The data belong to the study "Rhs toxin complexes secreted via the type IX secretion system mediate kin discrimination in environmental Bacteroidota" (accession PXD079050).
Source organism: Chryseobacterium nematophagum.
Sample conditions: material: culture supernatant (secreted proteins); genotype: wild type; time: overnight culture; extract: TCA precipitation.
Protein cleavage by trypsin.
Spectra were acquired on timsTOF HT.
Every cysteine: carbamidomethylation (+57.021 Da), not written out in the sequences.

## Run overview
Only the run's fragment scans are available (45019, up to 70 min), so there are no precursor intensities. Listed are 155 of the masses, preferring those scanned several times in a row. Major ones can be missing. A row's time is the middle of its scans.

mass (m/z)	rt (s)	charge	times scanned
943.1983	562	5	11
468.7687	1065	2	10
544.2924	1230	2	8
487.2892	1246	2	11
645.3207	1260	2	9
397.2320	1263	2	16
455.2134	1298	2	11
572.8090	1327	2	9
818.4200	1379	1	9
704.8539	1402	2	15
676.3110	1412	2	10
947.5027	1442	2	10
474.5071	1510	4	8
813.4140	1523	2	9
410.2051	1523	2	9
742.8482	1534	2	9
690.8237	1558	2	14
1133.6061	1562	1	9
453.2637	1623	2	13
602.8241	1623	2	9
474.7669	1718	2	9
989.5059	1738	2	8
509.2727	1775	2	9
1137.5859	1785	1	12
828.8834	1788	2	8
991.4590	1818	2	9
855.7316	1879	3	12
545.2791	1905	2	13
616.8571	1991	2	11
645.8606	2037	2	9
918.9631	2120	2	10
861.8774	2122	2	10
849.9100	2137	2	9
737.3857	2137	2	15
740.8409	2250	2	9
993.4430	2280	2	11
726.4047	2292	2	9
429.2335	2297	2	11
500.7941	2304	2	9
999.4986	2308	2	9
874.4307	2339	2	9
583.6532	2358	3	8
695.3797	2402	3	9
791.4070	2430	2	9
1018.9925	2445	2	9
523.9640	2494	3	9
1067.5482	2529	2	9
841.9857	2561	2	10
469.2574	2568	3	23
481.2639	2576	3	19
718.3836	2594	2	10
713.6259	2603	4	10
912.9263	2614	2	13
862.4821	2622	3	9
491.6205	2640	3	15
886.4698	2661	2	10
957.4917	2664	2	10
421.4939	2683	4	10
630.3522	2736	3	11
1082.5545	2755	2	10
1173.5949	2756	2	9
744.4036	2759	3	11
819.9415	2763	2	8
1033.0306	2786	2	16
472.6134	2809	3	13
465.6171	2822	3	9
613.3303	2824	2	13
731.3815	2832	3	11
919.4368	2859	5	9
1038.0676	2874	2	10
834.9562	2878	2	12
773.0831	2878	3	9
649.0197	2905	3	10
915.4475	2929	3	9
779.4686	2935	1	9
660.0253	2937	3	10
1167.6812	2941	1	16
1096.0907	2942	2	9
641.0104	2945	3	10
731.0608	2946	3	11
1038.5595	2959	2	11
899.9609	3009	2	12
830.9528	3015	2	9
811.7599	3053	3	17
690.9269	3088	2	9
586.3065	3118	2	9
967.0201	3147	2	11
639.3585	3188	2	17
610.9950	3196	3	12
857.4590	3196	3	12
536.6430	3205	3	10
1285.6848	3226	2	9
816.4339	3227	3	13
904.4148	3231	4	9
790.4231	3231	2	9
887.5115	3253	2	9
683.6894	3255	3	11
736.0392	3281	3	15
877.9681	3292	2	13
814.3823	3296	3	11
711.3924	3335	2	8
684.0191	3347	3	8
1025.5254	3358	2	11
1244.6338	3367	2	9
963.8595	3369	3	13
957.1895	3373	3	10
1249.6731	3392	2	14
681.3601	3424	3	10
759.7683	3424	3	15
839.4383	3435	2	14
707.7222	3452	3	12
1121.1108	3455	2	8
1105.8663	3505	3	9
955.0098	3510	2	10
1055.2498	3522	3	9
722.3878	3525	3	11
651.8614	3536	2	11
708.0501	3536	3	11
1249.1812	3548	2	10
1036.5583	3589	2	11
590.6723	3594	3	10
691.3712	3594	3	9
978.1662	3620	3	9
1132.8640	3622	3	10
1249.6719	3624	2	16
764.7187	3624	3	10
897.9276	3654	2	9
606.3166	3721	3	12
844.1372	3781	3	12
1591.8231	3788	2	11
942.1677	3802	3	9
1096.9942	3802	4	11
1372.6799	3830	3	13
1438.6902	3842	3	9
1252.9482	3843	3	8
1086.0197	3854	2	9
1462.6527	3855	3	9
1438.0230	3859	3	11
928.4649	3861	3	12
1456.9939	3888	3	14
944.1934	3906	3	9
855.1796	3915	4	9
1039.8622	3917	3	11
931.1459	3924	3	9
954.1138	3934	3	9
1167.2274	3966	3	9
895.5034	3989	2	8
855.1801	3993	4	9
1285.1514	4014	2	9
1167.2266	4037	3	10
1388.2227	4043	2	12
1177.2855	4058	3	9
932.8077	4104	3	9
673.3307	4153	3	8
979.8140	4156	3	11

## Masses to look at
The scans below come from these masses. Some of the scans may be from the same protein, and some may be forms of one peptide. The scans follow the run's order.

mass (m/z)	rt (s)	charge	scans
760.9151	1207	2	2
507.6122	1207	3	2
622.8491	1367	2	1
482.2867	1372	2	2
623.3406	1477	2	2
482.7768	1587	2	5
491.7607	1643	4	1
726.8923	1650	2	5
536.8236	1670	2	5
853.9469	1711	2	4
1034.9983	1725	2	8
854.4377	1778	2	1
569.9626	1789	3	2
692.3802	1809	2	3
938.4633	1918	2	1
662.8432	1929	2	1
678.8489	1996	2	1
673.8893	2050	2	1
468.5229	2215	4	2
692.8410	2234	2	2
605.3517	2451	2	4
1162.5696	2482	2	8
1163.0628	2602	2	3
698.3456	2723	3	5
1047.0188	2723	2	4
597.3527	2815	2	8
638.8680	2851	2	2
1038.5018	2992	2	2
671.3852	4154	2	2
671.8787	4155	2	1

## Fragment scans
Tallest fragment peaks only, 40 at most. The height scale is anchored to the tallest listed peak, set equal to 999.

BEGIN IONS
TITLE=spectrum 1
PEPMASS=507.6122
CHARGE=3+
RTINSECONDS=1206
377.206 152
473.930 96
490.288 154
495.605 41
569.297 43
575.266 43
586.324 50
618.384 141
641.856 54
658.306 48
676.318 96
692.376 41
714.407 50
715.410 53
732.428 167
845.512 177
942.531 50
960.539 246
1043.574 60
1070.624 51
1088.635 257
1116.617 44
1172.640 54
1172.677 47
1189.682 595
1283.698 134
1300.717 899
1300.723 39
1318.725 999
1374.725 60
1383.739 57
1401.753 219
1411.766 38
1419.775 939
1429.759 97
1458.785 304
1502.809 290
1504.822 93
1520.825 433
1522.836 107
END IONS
ID: TTETKDINKLTEK, secure, 99%
What each peak is: 377.206 y3+; 473.930 y12+++; 490.288 y4+; 618.384 y5+; 658.306 b6-H2O+; 676.318 b6+; 732.428 y6+; 845.512 y7+; 942.531 y8-H2O+; 960.539 y8+; 1070.624 y9-H2O+; 1088.635 y9+; 1189.682 y10+; 1300.717 y11-H2O+; 1318.725 y11+; 1374.725 b12+; 1401.753 y12-H2O+; 1419.775 y12+; 1520.825 prec+

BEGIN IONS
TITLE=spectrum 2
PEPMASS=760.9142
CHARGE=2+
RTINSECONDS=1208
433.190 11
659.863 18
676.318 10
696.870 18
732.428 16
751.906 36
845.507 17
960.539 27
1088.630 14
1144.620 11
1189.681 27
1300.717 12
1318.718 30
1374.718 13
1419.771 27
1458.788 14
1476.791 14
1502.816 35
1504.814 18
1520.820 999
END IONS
The same neutral mass as scan 1, at another charge and at about the same time. Recurring here: scan 1's b12+, y6+, y7+, y8+, y9+, y10+, y11+ and y12+.
ID: TTETKDINKLTEK, secure, 99%
What each peak is: 433.190 b4+; 659.863 y11++; 676.318 b6+; 732.428 y6+; 751.906 prec-H2O++; 845.507 y7+; 960.539 y8+; 1088.630 y9+; 1144.620 b10+; 1189.681 y10+; 1300.717 y11-H2O+; 1318.718 y11+; 1374.718 b12+; 1419.771 y12+; 1520.820 prec+

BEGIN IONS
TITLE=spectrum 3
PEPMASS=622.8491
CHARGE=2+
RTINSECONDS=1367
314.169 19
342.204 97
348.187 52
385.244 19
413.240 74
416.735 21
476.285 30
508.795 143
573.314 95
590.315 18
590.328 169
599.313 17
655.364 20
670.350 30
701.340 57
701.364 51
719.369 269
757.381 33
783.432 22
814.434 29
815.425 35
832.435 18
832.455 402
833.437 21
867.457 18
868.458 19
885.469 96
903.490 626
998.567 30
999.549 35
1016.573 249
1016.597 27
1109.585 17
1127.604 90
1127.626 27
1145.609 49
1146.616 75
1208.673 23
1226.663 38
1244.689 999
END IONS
ID: VEIALENKNSK, secure, 99%
What each peak is: 342.204 b3+; 348.187 y3+; 385.244 a4+; 413.240 b4+; 416.735 y7++; 476.285 y4+; 508.795 y9++; 573.314 y10++; 590.328 y5+; 655.364 b6+; 701.364 y6-H2O+; 719.369 y6+; 814.434 y7-H2O+; 815.425 y7-NH3+; 832.455 y7+; 885.469 y8-H2O+; 903.490 y8+; 998.567 y9-H2O+; 999.549 y9-NH3+; 1016.573 y9+; 1127.604 y10-H2O+; 1145.609 y10+; 1244.689 prec+

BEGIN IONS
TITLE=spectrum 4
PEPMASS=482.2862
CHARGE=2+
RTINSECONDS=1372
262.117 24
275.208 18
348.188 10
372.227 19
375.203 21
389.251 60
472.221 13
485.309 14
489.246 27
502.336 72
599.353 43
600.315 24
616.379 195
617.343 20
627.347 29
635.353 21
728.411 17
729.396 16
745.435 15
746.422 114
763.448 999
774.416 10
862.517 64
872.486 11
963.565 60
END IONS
ID: TVFNLNKK, secure, 99%
What each peak is: 262.117 FN internal; 275.208 y2+; 348.188 b3+; 372.227 y3-NH3+; 375.203 FNL internal; 389.251 y3+; 485.309 y4-NH3+; 489.246 FNLN internal; 502.336 y4+; 599.353 y5-NH3+; 616.379 y5+; 746.422 y6-NH3+; 763.448 y6+; 862.517 y7+; 963.565 prec+

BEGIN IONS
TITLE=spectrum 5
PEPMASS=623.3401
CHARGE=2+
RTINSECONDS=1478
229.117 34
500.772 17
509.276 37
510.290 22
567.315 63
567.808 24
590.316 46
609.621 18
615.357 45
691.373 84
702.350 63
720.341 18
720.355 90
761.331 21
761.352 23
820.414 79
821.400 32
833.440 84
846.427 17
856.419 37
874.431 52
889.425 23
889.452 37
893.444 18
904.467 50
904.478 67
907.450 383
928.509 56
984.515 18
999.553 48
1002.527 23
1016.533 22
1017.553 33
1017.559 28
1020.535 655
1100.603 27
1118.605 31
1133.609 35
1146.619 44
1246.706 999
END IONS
ID: VEIALEN[Deamidated]KNSK, uncertain, 50% / VEIALENKN[Deamidated]SK, outside chance, 25% / other, outside chance, 25%
What each peak is for the first candidate: 229.117 b2+; 500.772 y9-NH3++; 702.350 y6-H2O+; 720.355 y6+; 833.440 y7+; 904.478 y8+; 999.553 y9-H2O+; 1017.559 y9+; 1146.619 y10+

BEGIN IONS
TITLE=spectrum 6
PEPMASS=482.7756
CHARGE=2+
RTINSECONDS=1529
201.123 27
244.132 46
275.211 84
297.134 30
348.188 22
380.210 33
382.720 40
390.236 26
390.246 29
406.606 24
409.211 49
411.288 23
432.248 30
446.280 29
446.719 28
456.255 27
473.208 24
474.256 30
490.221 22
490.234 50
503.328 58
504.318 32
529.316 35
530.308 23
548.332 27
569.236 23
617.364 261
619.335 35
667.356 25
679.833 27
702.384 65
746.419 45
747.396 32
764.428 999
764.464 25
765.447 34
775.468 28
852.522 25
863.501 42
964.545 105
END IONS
Relative to scan 4, this peptide measures about 0.98 Da heavier. The peaks in common include that scan's b3+ and y2+. Shifted by that mass: scan 4's y3+ to 390.236, y5+ to 617.364, y6+ to 764.428, y7+ to 863.501.
ID: TVFNLN[Deamidated]KK, secure, 98%
What each peak is: 201.123 b2+; 275.211 y2+; 348.188 b3+; 382.720 y6++; 390.236 y3+; 432.248 y7++; 474.256 prec-NH3++; 490.234 FNLN[Deamidated] internal; 503.328 y4+; 617.364 y5+; 747.396 y6-NH3+; 764.428 y6+; 863.501 y7+; 964.545 prec+

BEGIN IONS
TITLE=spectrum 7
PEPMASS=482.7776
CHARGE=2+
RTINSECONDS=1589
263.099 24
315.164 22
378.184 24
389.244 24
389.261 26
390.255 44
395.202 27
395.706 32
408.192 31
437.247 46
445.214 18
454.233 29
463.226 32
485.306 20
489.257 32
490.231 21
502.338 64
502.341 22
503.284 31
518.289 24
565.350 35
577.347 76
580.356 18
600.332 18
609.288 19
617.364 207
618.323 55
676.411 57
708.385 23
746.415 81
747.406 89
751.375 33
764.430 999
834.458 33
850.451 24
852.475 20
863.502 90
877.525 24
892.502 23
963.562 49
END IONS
The same precursor as scan 6. A modification may sit on another residue here, which would move the fragments between the two sites. The peaks in common include scan 6's y5+, y6+ and y7+.
ID: TVFN[Deamidated]LNKK, secure, 99%
What each peak is: 389.244 y3+; 445.214 b4-H2O+; 463.226 b4+; 485.306 y4-NH3+; 490.231 FN[Deamidated]LN internal; 502.338 y4+; 600.332 y5-NH3+; 617.364 y5+; 747.406 y6-NH3+; 764.430 y6+; 863.502 y7+

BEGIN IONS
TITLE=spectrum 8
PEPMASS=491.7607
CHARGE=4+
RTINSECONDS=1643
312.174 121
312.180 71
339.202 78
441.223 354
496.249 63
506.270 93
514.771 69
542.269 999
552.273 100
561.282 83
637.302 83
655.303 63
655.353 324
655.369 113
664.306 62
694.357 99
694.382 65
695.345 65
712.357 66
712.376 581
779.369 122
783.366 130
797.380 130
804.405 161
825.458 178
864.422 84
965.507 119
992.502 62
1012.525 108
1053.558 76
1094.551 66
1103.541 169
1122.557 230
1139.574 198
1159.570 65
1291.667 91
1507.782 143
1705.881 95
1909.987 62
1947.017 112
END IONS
ID: EKVTSDHLTQLGLTEHR, secure, 99%
What each peak is: 312.180 y2+; 339.202 b3-H2O+; 441.223 y3+; 542.269 y4+; 561.282 b10-H2O++; 655.353 y5+; 694.357 y6-H2O+; 695.345 y6-NH3+; 712.376 y6+; 779.369 b7-H2O+; 797.380 b7+; 804.405 y14++; 825.458 y7+; 1122.557 b10-NH3+; 1139.574 b10+; 1291.667 b12-H2O+

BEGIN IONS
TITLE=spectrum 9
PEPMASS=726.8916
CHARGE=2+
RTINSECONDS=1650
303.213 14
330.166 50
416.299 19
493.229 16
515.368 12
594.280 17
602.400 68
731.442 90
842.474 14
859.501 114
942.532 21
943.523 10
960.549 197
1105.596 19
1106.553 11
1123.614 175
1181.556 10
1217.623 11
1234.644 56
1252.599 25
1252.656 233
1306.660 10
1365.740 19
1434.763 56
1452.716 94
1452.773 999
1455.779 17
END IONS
ID: SIEYTQESVLRK, secure, 99%
What each peak is: 303.213 y2+; 330.166 b3+; 416.299 y3+; 493.229 b4+; 515.368 y4+; 594.280 b5+; 602.400 y5+; 731.442 y6+; 842.474 y7-NH3+; 859.501 y7+; 942.532 y8-H2O+; 943.523 y8-NH3+; 960.549 y8+; 1105.596 y9-H2O+; 1123.614 y9+; 1234.644 y10-H2O+; 1252.656 y10+; 1306.660 b11+; 1365.740 y11+; 1452.773 prec+

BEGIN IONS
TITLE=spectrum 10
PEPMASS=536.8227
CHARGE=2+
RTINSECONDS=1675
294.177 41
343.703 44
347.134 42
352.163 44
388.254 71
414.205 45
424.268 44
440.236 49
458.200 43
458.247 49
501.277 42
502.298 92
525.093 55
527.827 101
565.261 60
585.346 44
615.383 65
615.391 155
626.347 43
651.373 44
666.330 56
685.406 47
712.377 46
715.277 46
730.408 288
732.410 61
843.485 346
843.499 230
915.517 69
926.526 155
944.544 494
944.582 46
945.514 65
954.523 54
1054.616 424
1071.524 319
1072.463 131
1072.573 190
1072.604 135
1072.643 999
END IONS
ID: KTIDINAGLK, secure, 99%
What each peak is: 388.254 y4+; 502.298 y5+; 615.383 y6+; 730.408 y7+; 843.499 y8+; 926.526 b9+; 944.544 y9+

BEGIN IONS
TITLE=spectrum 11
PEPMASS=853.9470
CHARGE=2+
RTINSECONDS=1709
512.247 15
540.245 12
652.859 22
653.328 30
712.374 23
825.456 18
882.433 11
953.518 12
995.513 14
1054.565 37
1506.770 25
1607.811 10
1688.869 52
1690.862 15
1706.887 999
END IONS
Compared with scan 8, this peptide measures about 257.13 Da lighter. The peaks in common include that scan's y6+ and y7+. Moved by the same mass: scan 8's b7+ to 540.245 (b5+ here), b10+ to 882.433 (b8+ here).
ID: VTSDHLTQLGLTEHR, secure, 99%
What each peak is: 512.247 a5+; 540.245 b5+; 652.859 y11++; 653.328 b6+; 712.374 y6+; 825.456 y7+; 882.433 b8+; 953.518 y8+; 995.513 b9+; 1054.565 y9+; 1506.770 y13+; 1607.811 y14+; 1706.887 prec+

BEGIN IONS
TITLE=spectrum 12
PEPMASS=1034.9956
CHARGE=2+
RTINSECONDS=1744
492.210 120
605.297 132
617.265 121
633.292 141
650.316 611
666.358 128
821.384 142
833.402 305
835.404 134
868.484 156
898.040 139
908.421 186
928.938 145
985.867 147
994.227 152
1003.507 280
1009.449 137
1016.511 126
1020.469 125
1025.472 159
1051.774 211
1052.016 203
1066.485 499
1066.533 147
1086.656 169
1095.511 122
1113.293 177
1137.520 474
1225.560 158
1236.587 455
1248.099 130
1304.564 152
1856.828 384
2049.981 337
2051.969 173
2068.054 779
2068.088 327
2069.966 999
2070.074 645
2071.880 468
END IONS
ID: VIM[Oxidation]SGTEVVAGTSGNPNYEK, probable, 90%
What each peak is: 605.297 b6+; 633.292 y5-NH3+; 650.316 y5+; 821.384 y7+; 833.402 b8+; 868.484 b9-CH4SO+; 908.421 y8+; 928.938 y18++; 1003.507 b10+; 1009.449 y9+; 1066.485 y10+; 1137.520 y11+; 1236.587 y12+; 1856.828 y18+

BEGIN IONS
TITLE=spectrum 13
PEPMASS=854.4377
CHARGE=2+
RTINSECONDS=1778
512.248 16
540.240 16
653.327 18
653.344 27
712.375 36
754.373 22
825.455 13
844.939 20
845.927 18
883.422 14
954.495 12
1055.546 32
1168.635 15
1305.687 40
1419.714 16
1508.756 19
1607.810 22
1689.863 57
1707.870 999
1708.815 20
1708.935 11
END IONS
Against scan 11, this peptide measures about 0.98 Da heavier. Shared peaks include scan 11's b5+, b6+, y6+ and y7+. Shifted by that mass, divided by the ion's charge: scan 11's b8+ to 883.422, y8+ to 954.495, y9+ to 1055.546, y11++ to 653.344.
ID: VTSDHLTQ[Deamidated]LGLTEHR, probable, 90%
What each peak is: 512.248 a5+; 540.240 b5+; 653.327 b6+; 653.344 y11++; 712.375 y6+; 754.373 b7+; 825.455 y7+; 845.927 prec-NH3++; 883.422 b8+; 954.495 y8+; 1055.546 y9+; 1168.635 y10+; 1305.687 y11+; 1707.870 prec+

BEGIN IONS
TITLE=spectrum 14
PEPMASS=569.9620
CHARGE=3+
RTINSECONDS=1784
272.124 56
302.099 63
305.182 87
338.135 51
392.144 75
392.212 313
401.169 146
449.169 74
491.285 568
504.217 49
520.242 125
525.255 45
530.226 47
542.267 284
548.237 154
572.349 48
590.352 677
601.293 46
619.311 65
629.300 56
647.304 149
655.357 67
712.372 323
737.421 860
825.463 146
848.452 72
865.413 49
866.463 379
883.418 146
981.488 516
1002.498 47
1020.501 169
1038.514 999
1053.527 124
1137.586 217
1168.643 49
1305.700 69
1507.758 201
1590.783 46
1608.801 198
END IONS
The same neutral mass as scan 13, at another charge and at about the same time. The peaks in common include scan 13's b8+, y6+, y7+, y10+ and y11+.
ID: VTSDHLTQ[Deamidated]LGLTEHR, probable, 95%
What each peak is: 542.267 y4+; 655.357 y5+; 712.372 y6+; 825.463 y7+; 865.413 b8-H2O+; 883.418 b8+; 1038.514 y9-NH3+; 1053.527 b10+; 1168.643 y10+; 1305.700 y11+; 1507.758 y13+; 1590.783 y14-H2O+; 1608.801 y14+

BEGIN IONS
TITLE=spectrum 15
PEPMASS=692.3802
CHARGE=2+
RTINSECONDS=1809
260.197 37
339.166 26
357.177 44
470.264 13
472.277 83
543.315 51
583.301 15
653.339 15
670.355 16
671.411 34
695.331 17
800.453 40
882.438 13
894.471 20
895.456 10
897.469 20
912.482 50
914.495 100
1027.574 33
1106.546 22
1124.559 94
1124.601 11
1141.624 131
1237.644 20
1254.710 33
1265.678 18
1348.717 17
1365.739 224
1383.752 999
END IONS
ID: ELNLNEKAPDIK, secure, 99%
What each peak is: 260.197 y2+; 339.166 b3-H2O+; 357.177 b3+; 470.264 b4+; 472.277 y4+; 543.315 y5+; 671.411 y6+; 695.331 b6-H2O+; 800.453 y7+; 894.471 b8-H2O+; 895.456 b8-NH3+; 897.469 y8-NH3+; 912.482 b8+; 914.495 y8+; 1027.574 y9+; 1106.546 b10-H2O+; 1124.559 b10+; 1124.601 y10-NH3+; 1141.624 y10+; 1237.644 b11+; 1254.710 y11+; 1383.752 prec+

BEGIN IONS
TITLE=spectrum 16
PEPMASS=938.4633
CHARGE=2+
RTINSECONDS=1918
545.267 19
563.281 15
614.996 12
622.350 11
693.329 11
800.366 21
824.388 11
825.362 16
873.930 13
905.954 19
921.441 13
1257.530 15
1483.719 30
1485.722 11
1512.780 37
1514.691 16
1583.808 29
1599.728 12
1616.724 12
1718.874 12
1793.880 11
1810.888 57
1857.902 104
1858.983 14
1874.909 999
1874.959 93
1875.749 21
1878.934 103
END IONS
ID: EYAKAEAENFTFNTIK, probable, 90%
What each peak is: 545.267 b5-H2O+; 563.281 b5+; 622.350 y5+; 800.366 b14-NH3++; 873.930 y15++; 1512.780 y13+; 1583.808 y14+; 1599.728 b14-NH3+; 1616.724 b14+

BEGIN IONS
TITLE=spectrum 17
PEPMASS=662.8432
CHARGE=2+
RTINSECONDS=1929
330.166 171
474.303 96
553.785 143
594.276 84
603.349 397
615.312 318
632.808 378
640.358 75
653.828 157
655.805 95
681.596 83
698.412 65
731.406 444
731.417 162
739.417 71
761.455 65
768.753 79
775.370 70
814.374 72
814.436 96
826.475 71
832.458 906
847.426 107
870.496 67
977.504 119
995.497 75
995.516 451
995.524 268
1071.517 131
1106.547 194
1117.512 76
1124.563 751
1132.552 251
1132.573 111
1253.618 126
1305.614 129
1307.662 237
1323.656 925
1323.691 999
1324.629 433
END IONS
Relative to scan 9, the neutral mass is about 128.10 Da lighter. The peaks in common include that scan's b3+ and b5+. Moved by the same mass: that scan's y5+ to 474.303 (y4+ here), y6+ to 603.349 (y5+ here), y7+ to 731.406 (y6+ here), y8+ to 832.458 (y7+ here), y9+ to 995.516 (y8+ here).
ID: SIEYTQESVLR, secure, 99%
What each peak is: 330.166 b3+; 474.303 y4+; 553.785 y9-H2O++; 594.276 b5+; 603.349 y5+; 653.828 prec-H2O++; 731.406 y6+; 814.436 y7-H2O+; 832.458 y7+; 977.504 y8-H2O+; 995.516 y8+; 1106.547 y9-H2O+; 1124.563 y9+; 1132.552 b10-H2O+

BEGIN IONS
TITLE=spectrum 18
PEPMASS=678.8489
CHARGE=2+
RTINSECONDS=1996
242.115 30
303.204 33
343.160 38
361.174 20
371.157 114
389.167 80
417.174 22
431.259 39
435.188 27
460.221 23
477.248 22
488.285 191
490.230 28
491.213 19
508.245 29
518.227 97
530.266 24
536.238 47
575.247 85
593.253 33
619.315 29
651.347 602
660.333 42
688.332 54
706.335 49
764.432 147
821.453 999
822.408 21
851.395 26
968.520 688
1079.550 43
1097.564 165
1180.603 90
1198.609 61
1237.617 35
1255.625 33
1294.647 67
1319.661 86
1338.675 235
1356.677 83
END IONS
ID: TGTEFGIYGQGVK, secure, 99%
What each peak is: 242.115 b3-H2O+; 303.204 y3+; 361.174 a4+; 371.157 b4-H2O+; 389.167 b4+; 431.259 y4+; 435.188 GTEF internal; 488.285 y5+; 508.245 a5+; 518.227 b5-H2O+; 536.238 b5+; 575.247 b6-H2O+; 593.253 b6+; 619.315 y12-H2O++; 651.347 y6+; 688.332 b7-H2O+; 706.335 b7+; 764.432 y7+; 821.453 y8+; 851.395 b8-H2O+; 968.520 y9+; 1079.550 y10-H2O+; 1097.564 y10+; 1180.603 y11-H2O+; 1198.609 y11+; 1237.617 y12-H2O+; 1255.625 y12+; 1356.677 prec+

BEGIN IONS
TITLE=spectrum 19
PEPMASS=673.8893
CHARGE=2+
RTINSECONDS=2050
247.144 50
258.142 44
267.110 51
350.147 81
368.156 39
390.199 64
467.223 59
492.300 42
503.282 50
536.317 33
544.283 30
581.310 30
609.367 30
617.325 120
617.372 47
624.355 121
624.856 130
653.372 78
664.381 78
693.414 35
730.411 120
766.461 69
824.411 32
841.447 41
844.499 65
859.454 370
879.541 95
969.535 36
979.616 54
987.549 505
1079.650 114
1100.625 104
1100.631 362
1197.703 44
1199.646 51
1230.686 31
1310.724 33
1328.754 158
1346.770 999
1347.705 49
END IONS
ID: VFIKELNLNEK, secure, 99%
What each peak is: 247.144 b2+; 258.142 y2-H2O+; 390.199 y3+; 503.282 y4+; 536.317 b9++; 617.325 y5+; 617.372 b5+; 624.355 y10++; 624.856 y10++ 13C; 730.411 y6+; 841.447 y7-H2O+; 844.499 b7+; 859.454 y7+; 969.535 y8-H2O+; 987.549 y8+; 1100.631 y9+; 1230.686 y10-NH3+; 1346.770 prec+

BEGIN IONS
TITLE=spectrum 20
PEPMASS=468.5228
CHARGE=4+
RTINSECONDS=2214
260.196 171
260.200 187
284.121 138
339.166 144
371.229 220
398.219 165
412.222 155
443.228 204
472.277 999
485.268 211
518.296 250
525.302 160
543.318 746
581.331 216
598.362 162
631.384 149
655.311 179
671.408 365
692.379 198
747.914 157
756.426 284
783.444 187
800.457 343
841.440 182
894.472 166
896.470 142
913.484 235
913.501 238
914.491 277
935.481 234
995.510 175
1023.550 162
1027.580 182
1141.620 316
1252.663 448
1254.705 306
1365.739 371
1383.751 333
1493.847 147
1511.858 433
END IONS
Relative to scan 15, the neutral mass is about 487.32 Da heavier. Shared peaks include that scan's y4+, y5+, y6+, y7+, y8+, y9+, y10+ and y11+.
ID: VFIKELNLNEKAPDIK, secure, 99%
What each peak is: 260.196 y2+; 371.229 IKE internal; 412.222 KAPD internal; 443.228 NEKA internal; 472.277 y4+; 518.296 FIKE internal; 525.302 y5-H2O+; 543.318 y5+; 671.408 y6+; 692.379 y12++; 747.914 y13-NH3++; 756.426 y13++; 800.457 y7+; 914.491 y8+; 1027.580 y9+; 1141.620 y10+; 1254.705 y11+; 1365.739 y12-H2O+; 1383.751 y12+; 1493.847 y13-H2O+; 1511.858 y13+

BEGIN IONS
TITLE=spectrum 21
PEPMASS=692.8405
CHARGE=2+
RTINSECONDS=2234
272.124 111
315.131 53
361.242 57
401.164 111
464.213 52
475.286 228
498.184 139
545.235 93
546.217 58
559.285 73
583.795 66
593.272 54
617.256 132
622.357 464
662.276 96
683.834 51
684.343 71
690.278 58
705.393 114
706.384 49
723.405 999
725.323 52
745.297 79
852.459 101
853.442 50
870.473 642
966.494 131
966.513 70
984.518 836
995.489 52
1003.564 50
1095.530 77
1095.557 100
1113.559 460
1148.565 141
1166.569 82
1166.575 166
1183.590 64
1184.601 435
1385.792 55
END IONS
ID: AEAENFTFNTIK, secure, 99%
What each peak is: 272.124 b3+; 315.131 AEN internal; 361.242 y3+; 401.164 b4+; 464.213 TFNT internal; 475.286 y4+; 498.184 b5-NH3+; 583.795 y10-H2O++; 622.357 y5+; 662.276 b6+; 683.834 prec-H2O++; 705.393 y6-H2O+; 706.384 y6-NH3+; 723.405 y6+; 852.459 y7-H2O+; 853.442 y7-NH3+; 870.473 y7+; 966.513 y8-H2O+; 984.518 y8+; 1095.557 y9-H2O+; 1113.559 y9+; 1166.575 y10-H2O+; 1184.601 y10+

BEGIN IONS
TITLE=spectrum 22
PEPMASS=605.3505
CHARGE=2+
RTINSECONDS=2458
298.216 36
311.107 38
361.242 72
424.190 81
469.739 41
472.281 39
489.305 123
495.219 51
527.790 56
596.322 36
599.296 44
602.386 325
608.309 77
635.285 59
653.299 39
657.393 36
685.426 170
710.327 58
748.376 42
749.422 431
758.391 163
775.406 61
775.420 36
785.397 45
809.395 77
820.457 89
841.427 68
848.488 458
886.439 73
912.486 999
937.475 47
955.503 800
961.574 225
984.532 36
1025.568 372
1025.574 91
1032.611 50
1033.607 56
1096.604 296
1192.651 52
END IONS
ID: IAIYM[Oxidation]IQTIK, secure, 99%
What each peak is: 298.216 b3+; 311.107 YM[Oxidation] internal; 361.242 y3+; 424.190 IYM[Oxidation] internal; 472.281 y4-NH3+; 489.305 y4+; 602.386 y5+; 608.309 b5+; 657.393 b6-CH4SO+; 685.426 y6-CH4SO+; 749.422 y6+; 848.488 y7-CH4SO+; 912.486 y7+; 961.574 y8-CH4SO+; 1025.568 y8+; 1032.611 y9-CH4SO+; 1033.607 y9-CH4SO+ 13C; 1096.604 y9+

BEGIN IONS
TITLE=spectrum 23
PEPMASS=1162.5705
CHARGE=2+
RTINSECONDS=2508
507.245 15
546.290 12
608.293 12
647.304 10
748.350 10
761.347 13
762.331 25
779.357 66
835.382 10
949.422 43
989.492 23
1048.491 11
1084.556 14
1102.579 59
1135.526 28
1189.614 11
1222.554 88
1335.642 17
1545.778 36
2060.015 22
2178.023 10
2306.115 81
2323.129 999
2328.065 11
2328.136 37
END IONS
ID: TYIETGNPLISSVNSSDADNVK, secure, 99%
What each peak is: 507.245 b4+; 546.290 y5+; 608.293 b5+; 647.304 b6-H2O+; 748.350 y7+; 761.347 b7-H2O+; 762.331 b7-NH3+; 779.357 b7+; 835.382 y8+; 949.422 y9+; 989.492 b9+; 1048.491 y10+; 1102.579 b10+; 1135.526 y11+; 1189.614 b11+; 1222.554 y12+; 1335.642 y13+; 1545.778 y15+; 2060.015 y20+; 2178.023 b21+

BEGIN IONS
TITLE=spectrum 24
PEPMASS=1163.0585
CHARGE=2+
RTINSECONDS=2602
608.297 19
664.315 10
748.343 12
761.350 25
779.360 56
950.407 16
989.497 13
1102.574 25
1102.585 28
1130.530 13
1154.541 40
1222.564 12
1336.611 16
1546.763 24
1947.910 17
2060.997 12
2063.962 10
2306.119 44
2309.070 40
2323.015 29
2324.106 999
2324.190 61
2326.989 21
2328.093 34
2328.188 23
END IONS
Compared with scan 23, this peptide measures about 0.98 Da heavier. The peaks in common include that scan's b5+, b7+, b9+, b10+ and y7+. Shifted by that mass: that scan's y9+ to 950.407, y13+ to 1336.611, y15+ to 1546.763, y20+ to 2060.997.
ID: TYIETGNPLISSVN[Deamidated]SSDADNVK, favoured, 80% / TYIETGNPLISSVNSSDADN[Deamidated]VK, outside chance, 5% / other, outside chance, 15%
What each peak is for the first candidate: 608.297 b5+; 748.343 y7+; 761.350 b7-H2O+; 779.360 b7+; 950.407 y9+; 989.497 b9+; 1102.574 b10+; 1154.541 prec-NH3++; 1336.611 y13+; 1546.763 y15+; 1947.910 y19+; 2060.997 y20+

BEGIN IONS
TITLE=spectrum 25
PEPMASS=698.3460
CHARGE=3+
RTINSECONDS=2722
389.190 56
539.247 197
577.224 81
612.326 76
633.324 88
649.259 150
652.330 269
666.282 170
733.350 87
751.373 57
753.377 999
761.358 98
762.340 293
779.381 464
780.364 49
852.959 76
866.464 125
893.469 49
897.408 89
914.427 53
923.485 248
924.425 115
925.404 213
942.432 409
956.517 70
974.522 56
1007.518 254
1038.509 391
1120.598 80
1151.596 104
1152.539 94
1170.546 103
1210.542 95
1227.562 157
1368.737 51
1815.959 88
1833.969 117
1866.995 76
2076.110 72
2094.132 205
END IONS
ID: QDVDHALYIDGITINDYK, secure, 99%
What each peak is: 539.247 y4+; 649.259 b6-NH3+; 652.330 y5+; 666.282 b6+; 753.377 y6+; 761.358 b7-H2O+; 762.340 b7-NH3+; 866.464 y7+; 923.485 y8+; 924.425 b8-H2O+; 925.404 b8-NH3+; 942.432 b8+; 1038.509 y9+; 1151.596 y10+; 1152.539 b10-H2O+; 1170.546 b10+; 1210.542 b11-NH3+; 1227.562 b11+

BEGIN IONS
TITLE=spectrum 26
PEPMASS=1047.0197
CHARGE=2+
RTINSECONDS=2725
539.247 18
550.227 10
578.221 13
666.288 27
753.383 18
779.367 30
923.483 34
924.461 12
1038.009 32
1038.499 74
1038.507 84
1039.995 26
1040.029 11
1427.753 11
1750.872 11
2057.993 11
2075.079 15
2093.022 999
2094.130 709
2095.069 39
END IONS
Same neutral mass as scan 25, at another charge and at about the same time. The peaks in common include scan 25's b6+, y4+, y6+, y8+ and y9+.
ID: QDVDHALYIDGITINDYK, probable, 90%
What each peak is: 539.247 y4+; 578.221 b5-NH3+; 666.288 b6+; 753.383 y6+; 779.367 b7+; 923.483 y8+; 1038.009 prec-H2O++; 1038.499 prec-NH3++; 1038.507 y9+; 1427.753 y12+; 1750.872 y15+; 2093.022 prec+

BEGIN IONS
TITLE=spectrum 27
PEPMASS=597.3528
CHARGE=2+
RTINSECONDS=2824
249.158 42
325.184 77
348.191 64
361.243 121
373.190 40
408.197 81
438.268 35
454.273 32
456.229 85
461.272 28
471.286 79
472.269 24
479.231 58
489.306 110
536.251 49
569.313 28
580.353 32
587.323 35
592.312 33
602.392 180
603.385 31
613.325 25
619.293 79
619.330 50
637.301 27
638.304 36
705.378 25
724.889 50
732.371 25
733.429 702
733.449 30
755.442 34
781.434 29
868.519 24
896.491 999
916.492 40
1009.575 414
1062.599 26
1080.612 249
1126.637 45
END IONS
Relative to scan 22, this peptide measures about 16.00 Da lighter. Shared peaks include that scan's y3+, y4+ and y5+. Moved by the same mass: that scan's b5+ to 592.312, y6+ to 733.429, y7+ to 896.491, y8+ to 1009.575, y9+ to 1080.612.
ID: IAIYMIQTIK, secure, 99%
What each peak is: 348.191 AIY internal; 361.243 y3+; 373.190 MIQ internal; 408.197 IYM internal; 461.272 b4+; 471.286 y4-H2O+; 472.269 y4-NH3+; 479.231 AIYM internal; 489.306 y4+; 536.251 YMIQ internal; 592.312 b5+; 602.392 y5+; 733.429 y6+; 896.491 y7+; 916.492 b8-H2O+; 1009.575 y8+; 1062.599 y9-H2O+; 1080.612 y9+

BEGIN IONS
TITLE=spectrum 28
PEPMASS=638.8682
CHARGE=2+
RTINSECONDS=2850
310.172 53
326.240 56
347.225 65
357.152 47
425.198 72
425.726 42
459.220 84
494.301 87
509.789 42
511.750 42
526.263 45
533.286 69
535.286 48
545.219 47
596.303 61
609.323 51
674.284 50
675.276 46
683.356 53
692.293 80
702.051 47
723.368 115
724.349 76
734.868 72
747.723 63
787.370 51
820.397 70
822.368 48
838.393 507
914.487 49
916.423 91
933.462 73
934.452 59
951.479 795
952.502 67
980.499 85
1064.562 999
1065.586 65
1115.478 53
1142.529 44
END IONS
ID: VIILNDDFSIK, secure, 99%
What each peak is: 326.240 b3+; 347.225 y3+; 494.301 y4+; 609.323 y5+; 724.349 y6+; 838.393 y7+; 933.462 y8-H2O+; 934.452 y8-NH3+; 951.479 y8+; 1064.562 y9+

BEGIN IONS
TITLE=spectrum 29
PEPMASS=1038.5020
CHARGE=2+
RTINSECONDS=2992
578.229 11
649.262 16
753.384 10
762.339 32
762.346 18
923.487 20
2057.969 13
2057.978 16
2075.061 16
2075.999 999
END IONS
Against scan 25, the neutral mass is about 17.03 Da lighter. Shared peaks include scan 25's y6+ and y8+. Shifted by that mass: that scan's b6+ to 649.262.
ID: [Gln->pyro-Glu]-QDVDHALYIDGITINDYK, probable, 90%
What each peak is: 578.229 b5+; 649.262 b6+; 753.384 y6+; 762.339 b7+; 923.487 y8+; 2075.999 prec+

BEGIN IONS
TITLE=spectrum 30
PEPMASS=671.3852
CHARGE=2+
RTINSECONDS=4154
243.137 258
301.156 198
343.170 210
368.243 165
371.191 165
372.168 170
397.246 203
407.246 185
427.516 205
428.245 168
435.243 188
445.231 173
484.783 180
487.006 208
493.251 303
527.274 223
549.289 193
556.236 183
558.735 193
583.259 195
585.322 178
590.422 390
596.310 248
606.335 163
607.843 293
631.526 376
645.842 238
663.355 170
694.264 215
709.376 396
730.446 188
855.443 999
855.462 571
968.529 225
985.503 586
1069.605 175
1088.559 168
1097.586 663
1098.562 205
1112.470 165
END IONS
ID: GKDAIQEIIELL, probable, 90%
What each peak is: 301.156 b3+; 371.191 IQE internal; 484.783 b9++; 549.289 b10++; 596.310 b6-NH3+; 855.462 b8+; 968.529 b9+; 1097.586 b10+

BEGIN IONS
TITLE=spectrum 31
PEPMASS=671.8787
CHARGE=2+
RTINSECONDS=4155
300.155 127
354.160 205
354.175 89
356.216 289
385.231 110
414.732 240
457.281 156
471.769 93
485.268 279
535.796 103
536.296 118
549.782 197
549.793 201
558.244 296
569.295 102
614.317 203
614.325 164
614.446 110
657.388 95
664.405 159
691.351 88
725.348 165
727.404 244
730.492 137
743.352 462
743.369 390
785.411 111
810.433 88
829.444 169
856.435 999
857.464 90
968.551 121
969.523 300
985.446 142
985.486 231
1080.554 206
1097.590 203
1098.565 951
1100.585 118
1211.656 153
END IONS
Relative to scan 30, this peptide measures about 0.99 Da heavier. Moved by the same mass, divided by the ion's charge: that scan's b8+ to 856.435, b9+ to 969.523, b10+ to 1098.565, b10++ to 549.782.
ID: GKDAIQ[Deamidated]EIIELL, secure, 99%
What each peak is: 300.155 DAI internal; 354.175 b4-H2O+; 356.216 y3-H2O+; 485.268 b5+; 549.782 b10++; 614.317 b6+; 725.348 b7-H2O+; 743.352 b7+; 856.435 b8+; 969.523 b9+; 1080.554 b10-H2O+; 1098.565 b10+; 1211.656 b11+

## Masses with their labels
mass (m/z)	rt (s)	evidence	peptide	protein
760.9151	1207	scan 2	TTETKDINKLTEK	Uncharacterized protein (A0A3M7L9A7)
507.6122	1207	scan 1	TTETKDINKLTEK	Uncharacterized protein (A0A3M7L9A7)
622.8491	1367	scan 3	VEIALENKNSK	Uncharacterized protein (A0A3M7L9A7)
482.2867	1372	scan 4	TVFNLNKK	Uncharacterized protein (A0A3M7L9A7)
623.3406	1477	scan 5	VEIALEN[Deamidated]KNSK (only a guess)	Uncharacterized protein (A0A3M7L9A7), if the peptide is right
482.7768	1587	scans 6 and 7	TVFN[Deamidated]LNKK	Uncharacterized protein (A0A3M7L9A7)
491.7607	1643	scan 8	EKVTSDHLTQLGLTEHR	Uncharacterized protein (A0A3M7L9A7)
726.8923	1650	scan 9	SIEYTQESVLRK	Uncharacterized protein (A0A3M7L9A7)
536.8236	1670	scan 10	KTIDINAGLK	Uncharacterized protein (A0A3M7L9A7)
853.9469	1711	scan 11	VTSDHLTQLGLTEHR	Uncharacterized protein (A0A3M7L9A7)
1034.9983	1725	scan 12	VIM[Oxidation]SGTEVVAGTSGNPNYEK	Uncharacterized protein (A0A3M7L9A7)
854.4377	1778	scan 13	VTSDHLTQ[Deamidated]LGLTEHR	Uncharacterized protein (A0A3M7L9A7)
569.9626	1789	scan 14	VTSDHLTQ[Deamidated]LGLTEHR	Uncharacterized protein (A0A3M7L9A7)
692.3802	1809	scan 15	ELNLNEKAPDIK	Uncharacterized protein (A0A3M7L9A7)
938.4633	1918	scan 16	EYAKAEAENFTFNTIK	Uncharacterized protein (A0A3M7L9A7)
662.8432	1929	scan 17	SIEYTQESVLR	Uncharacterized protein (A0A3M7L9A7)
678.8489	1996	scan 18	TGTEFGIYGQGVK	Uncharacterized protein (A0A3M7L9A7)
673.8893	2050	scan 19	VFIKELNLNEK	Uncharacterized protein (A0A3M7L9A7)
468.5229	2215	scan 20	VFIKELNLNEKAPDIK	Uncharacterized protein (A0A3M7L9A7)
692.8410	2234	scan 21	AEAENFTFNTIK	Uncharacterized protein (A0A3M7L9A7)
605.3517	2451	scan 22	IAIYM[Oxidation]IQTIK	Uncharacterized protein (A0A3M7L9A7)
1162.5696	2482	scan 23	TYIETGNPLISSVNSSDADNVK	Uncharacterized protein (A0A3M7L9A7)
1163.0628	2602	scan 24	TYIETGNPLISSVN[Deamidated]SSDADNVK (site uncertain)	Uncharacterized protein (A0A3M7L9A7)
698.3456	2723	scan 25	QDVDHALYIDGITINDYK	Uncharacterized protein (A0A3M7L9A7)
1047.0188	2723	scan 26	QDVDHALYIDGITINDYK	Uncharacterized protein (A0A3M7L9A7)
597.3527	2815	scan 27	IAIYMIQTIK	Uncharacterized protein (A0A3M7L9A7)
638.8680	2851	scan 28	VIILNDDFSIK	Thioredoxin family protein (A0A3M7L880)
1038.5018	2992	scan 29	[Gln->pyro-Glu]-QDVDHALYIDGITINDYK	Uncharacterized protein (A0A3M7L9A7)
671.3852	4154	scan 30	GKDAIQEIIELL	Thioredoxin family protein (A0A3M7L880)
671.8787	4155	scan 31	GKDAIQ[Deamidated]EIIELL	Thioredoxin family protein (A0A3M7L880)

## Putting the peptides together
- Scans 1, 2, 3, 4, 6, 7, 8, 9, 10, 11, 12, 13, 14, 15, 16, 17, 18, 19, 20, 21, 22, 23, 24, 25, 26, 27 and 29: 18 peptides of Uncharacterized protein (D1632_13200, A0A3M7L9A7). These scans cover residues 70-102, 109-126, 144-243, 254-263 and 322-345 of its 345 residues. Scan 5 may belong here too.
- Scans 28, 30 and 31: 2 peptides of Thioredoxin family protein (D1632_16630, A0A3M7L880). These scans cover residues 124-134 and 176-187 of its 187 residues.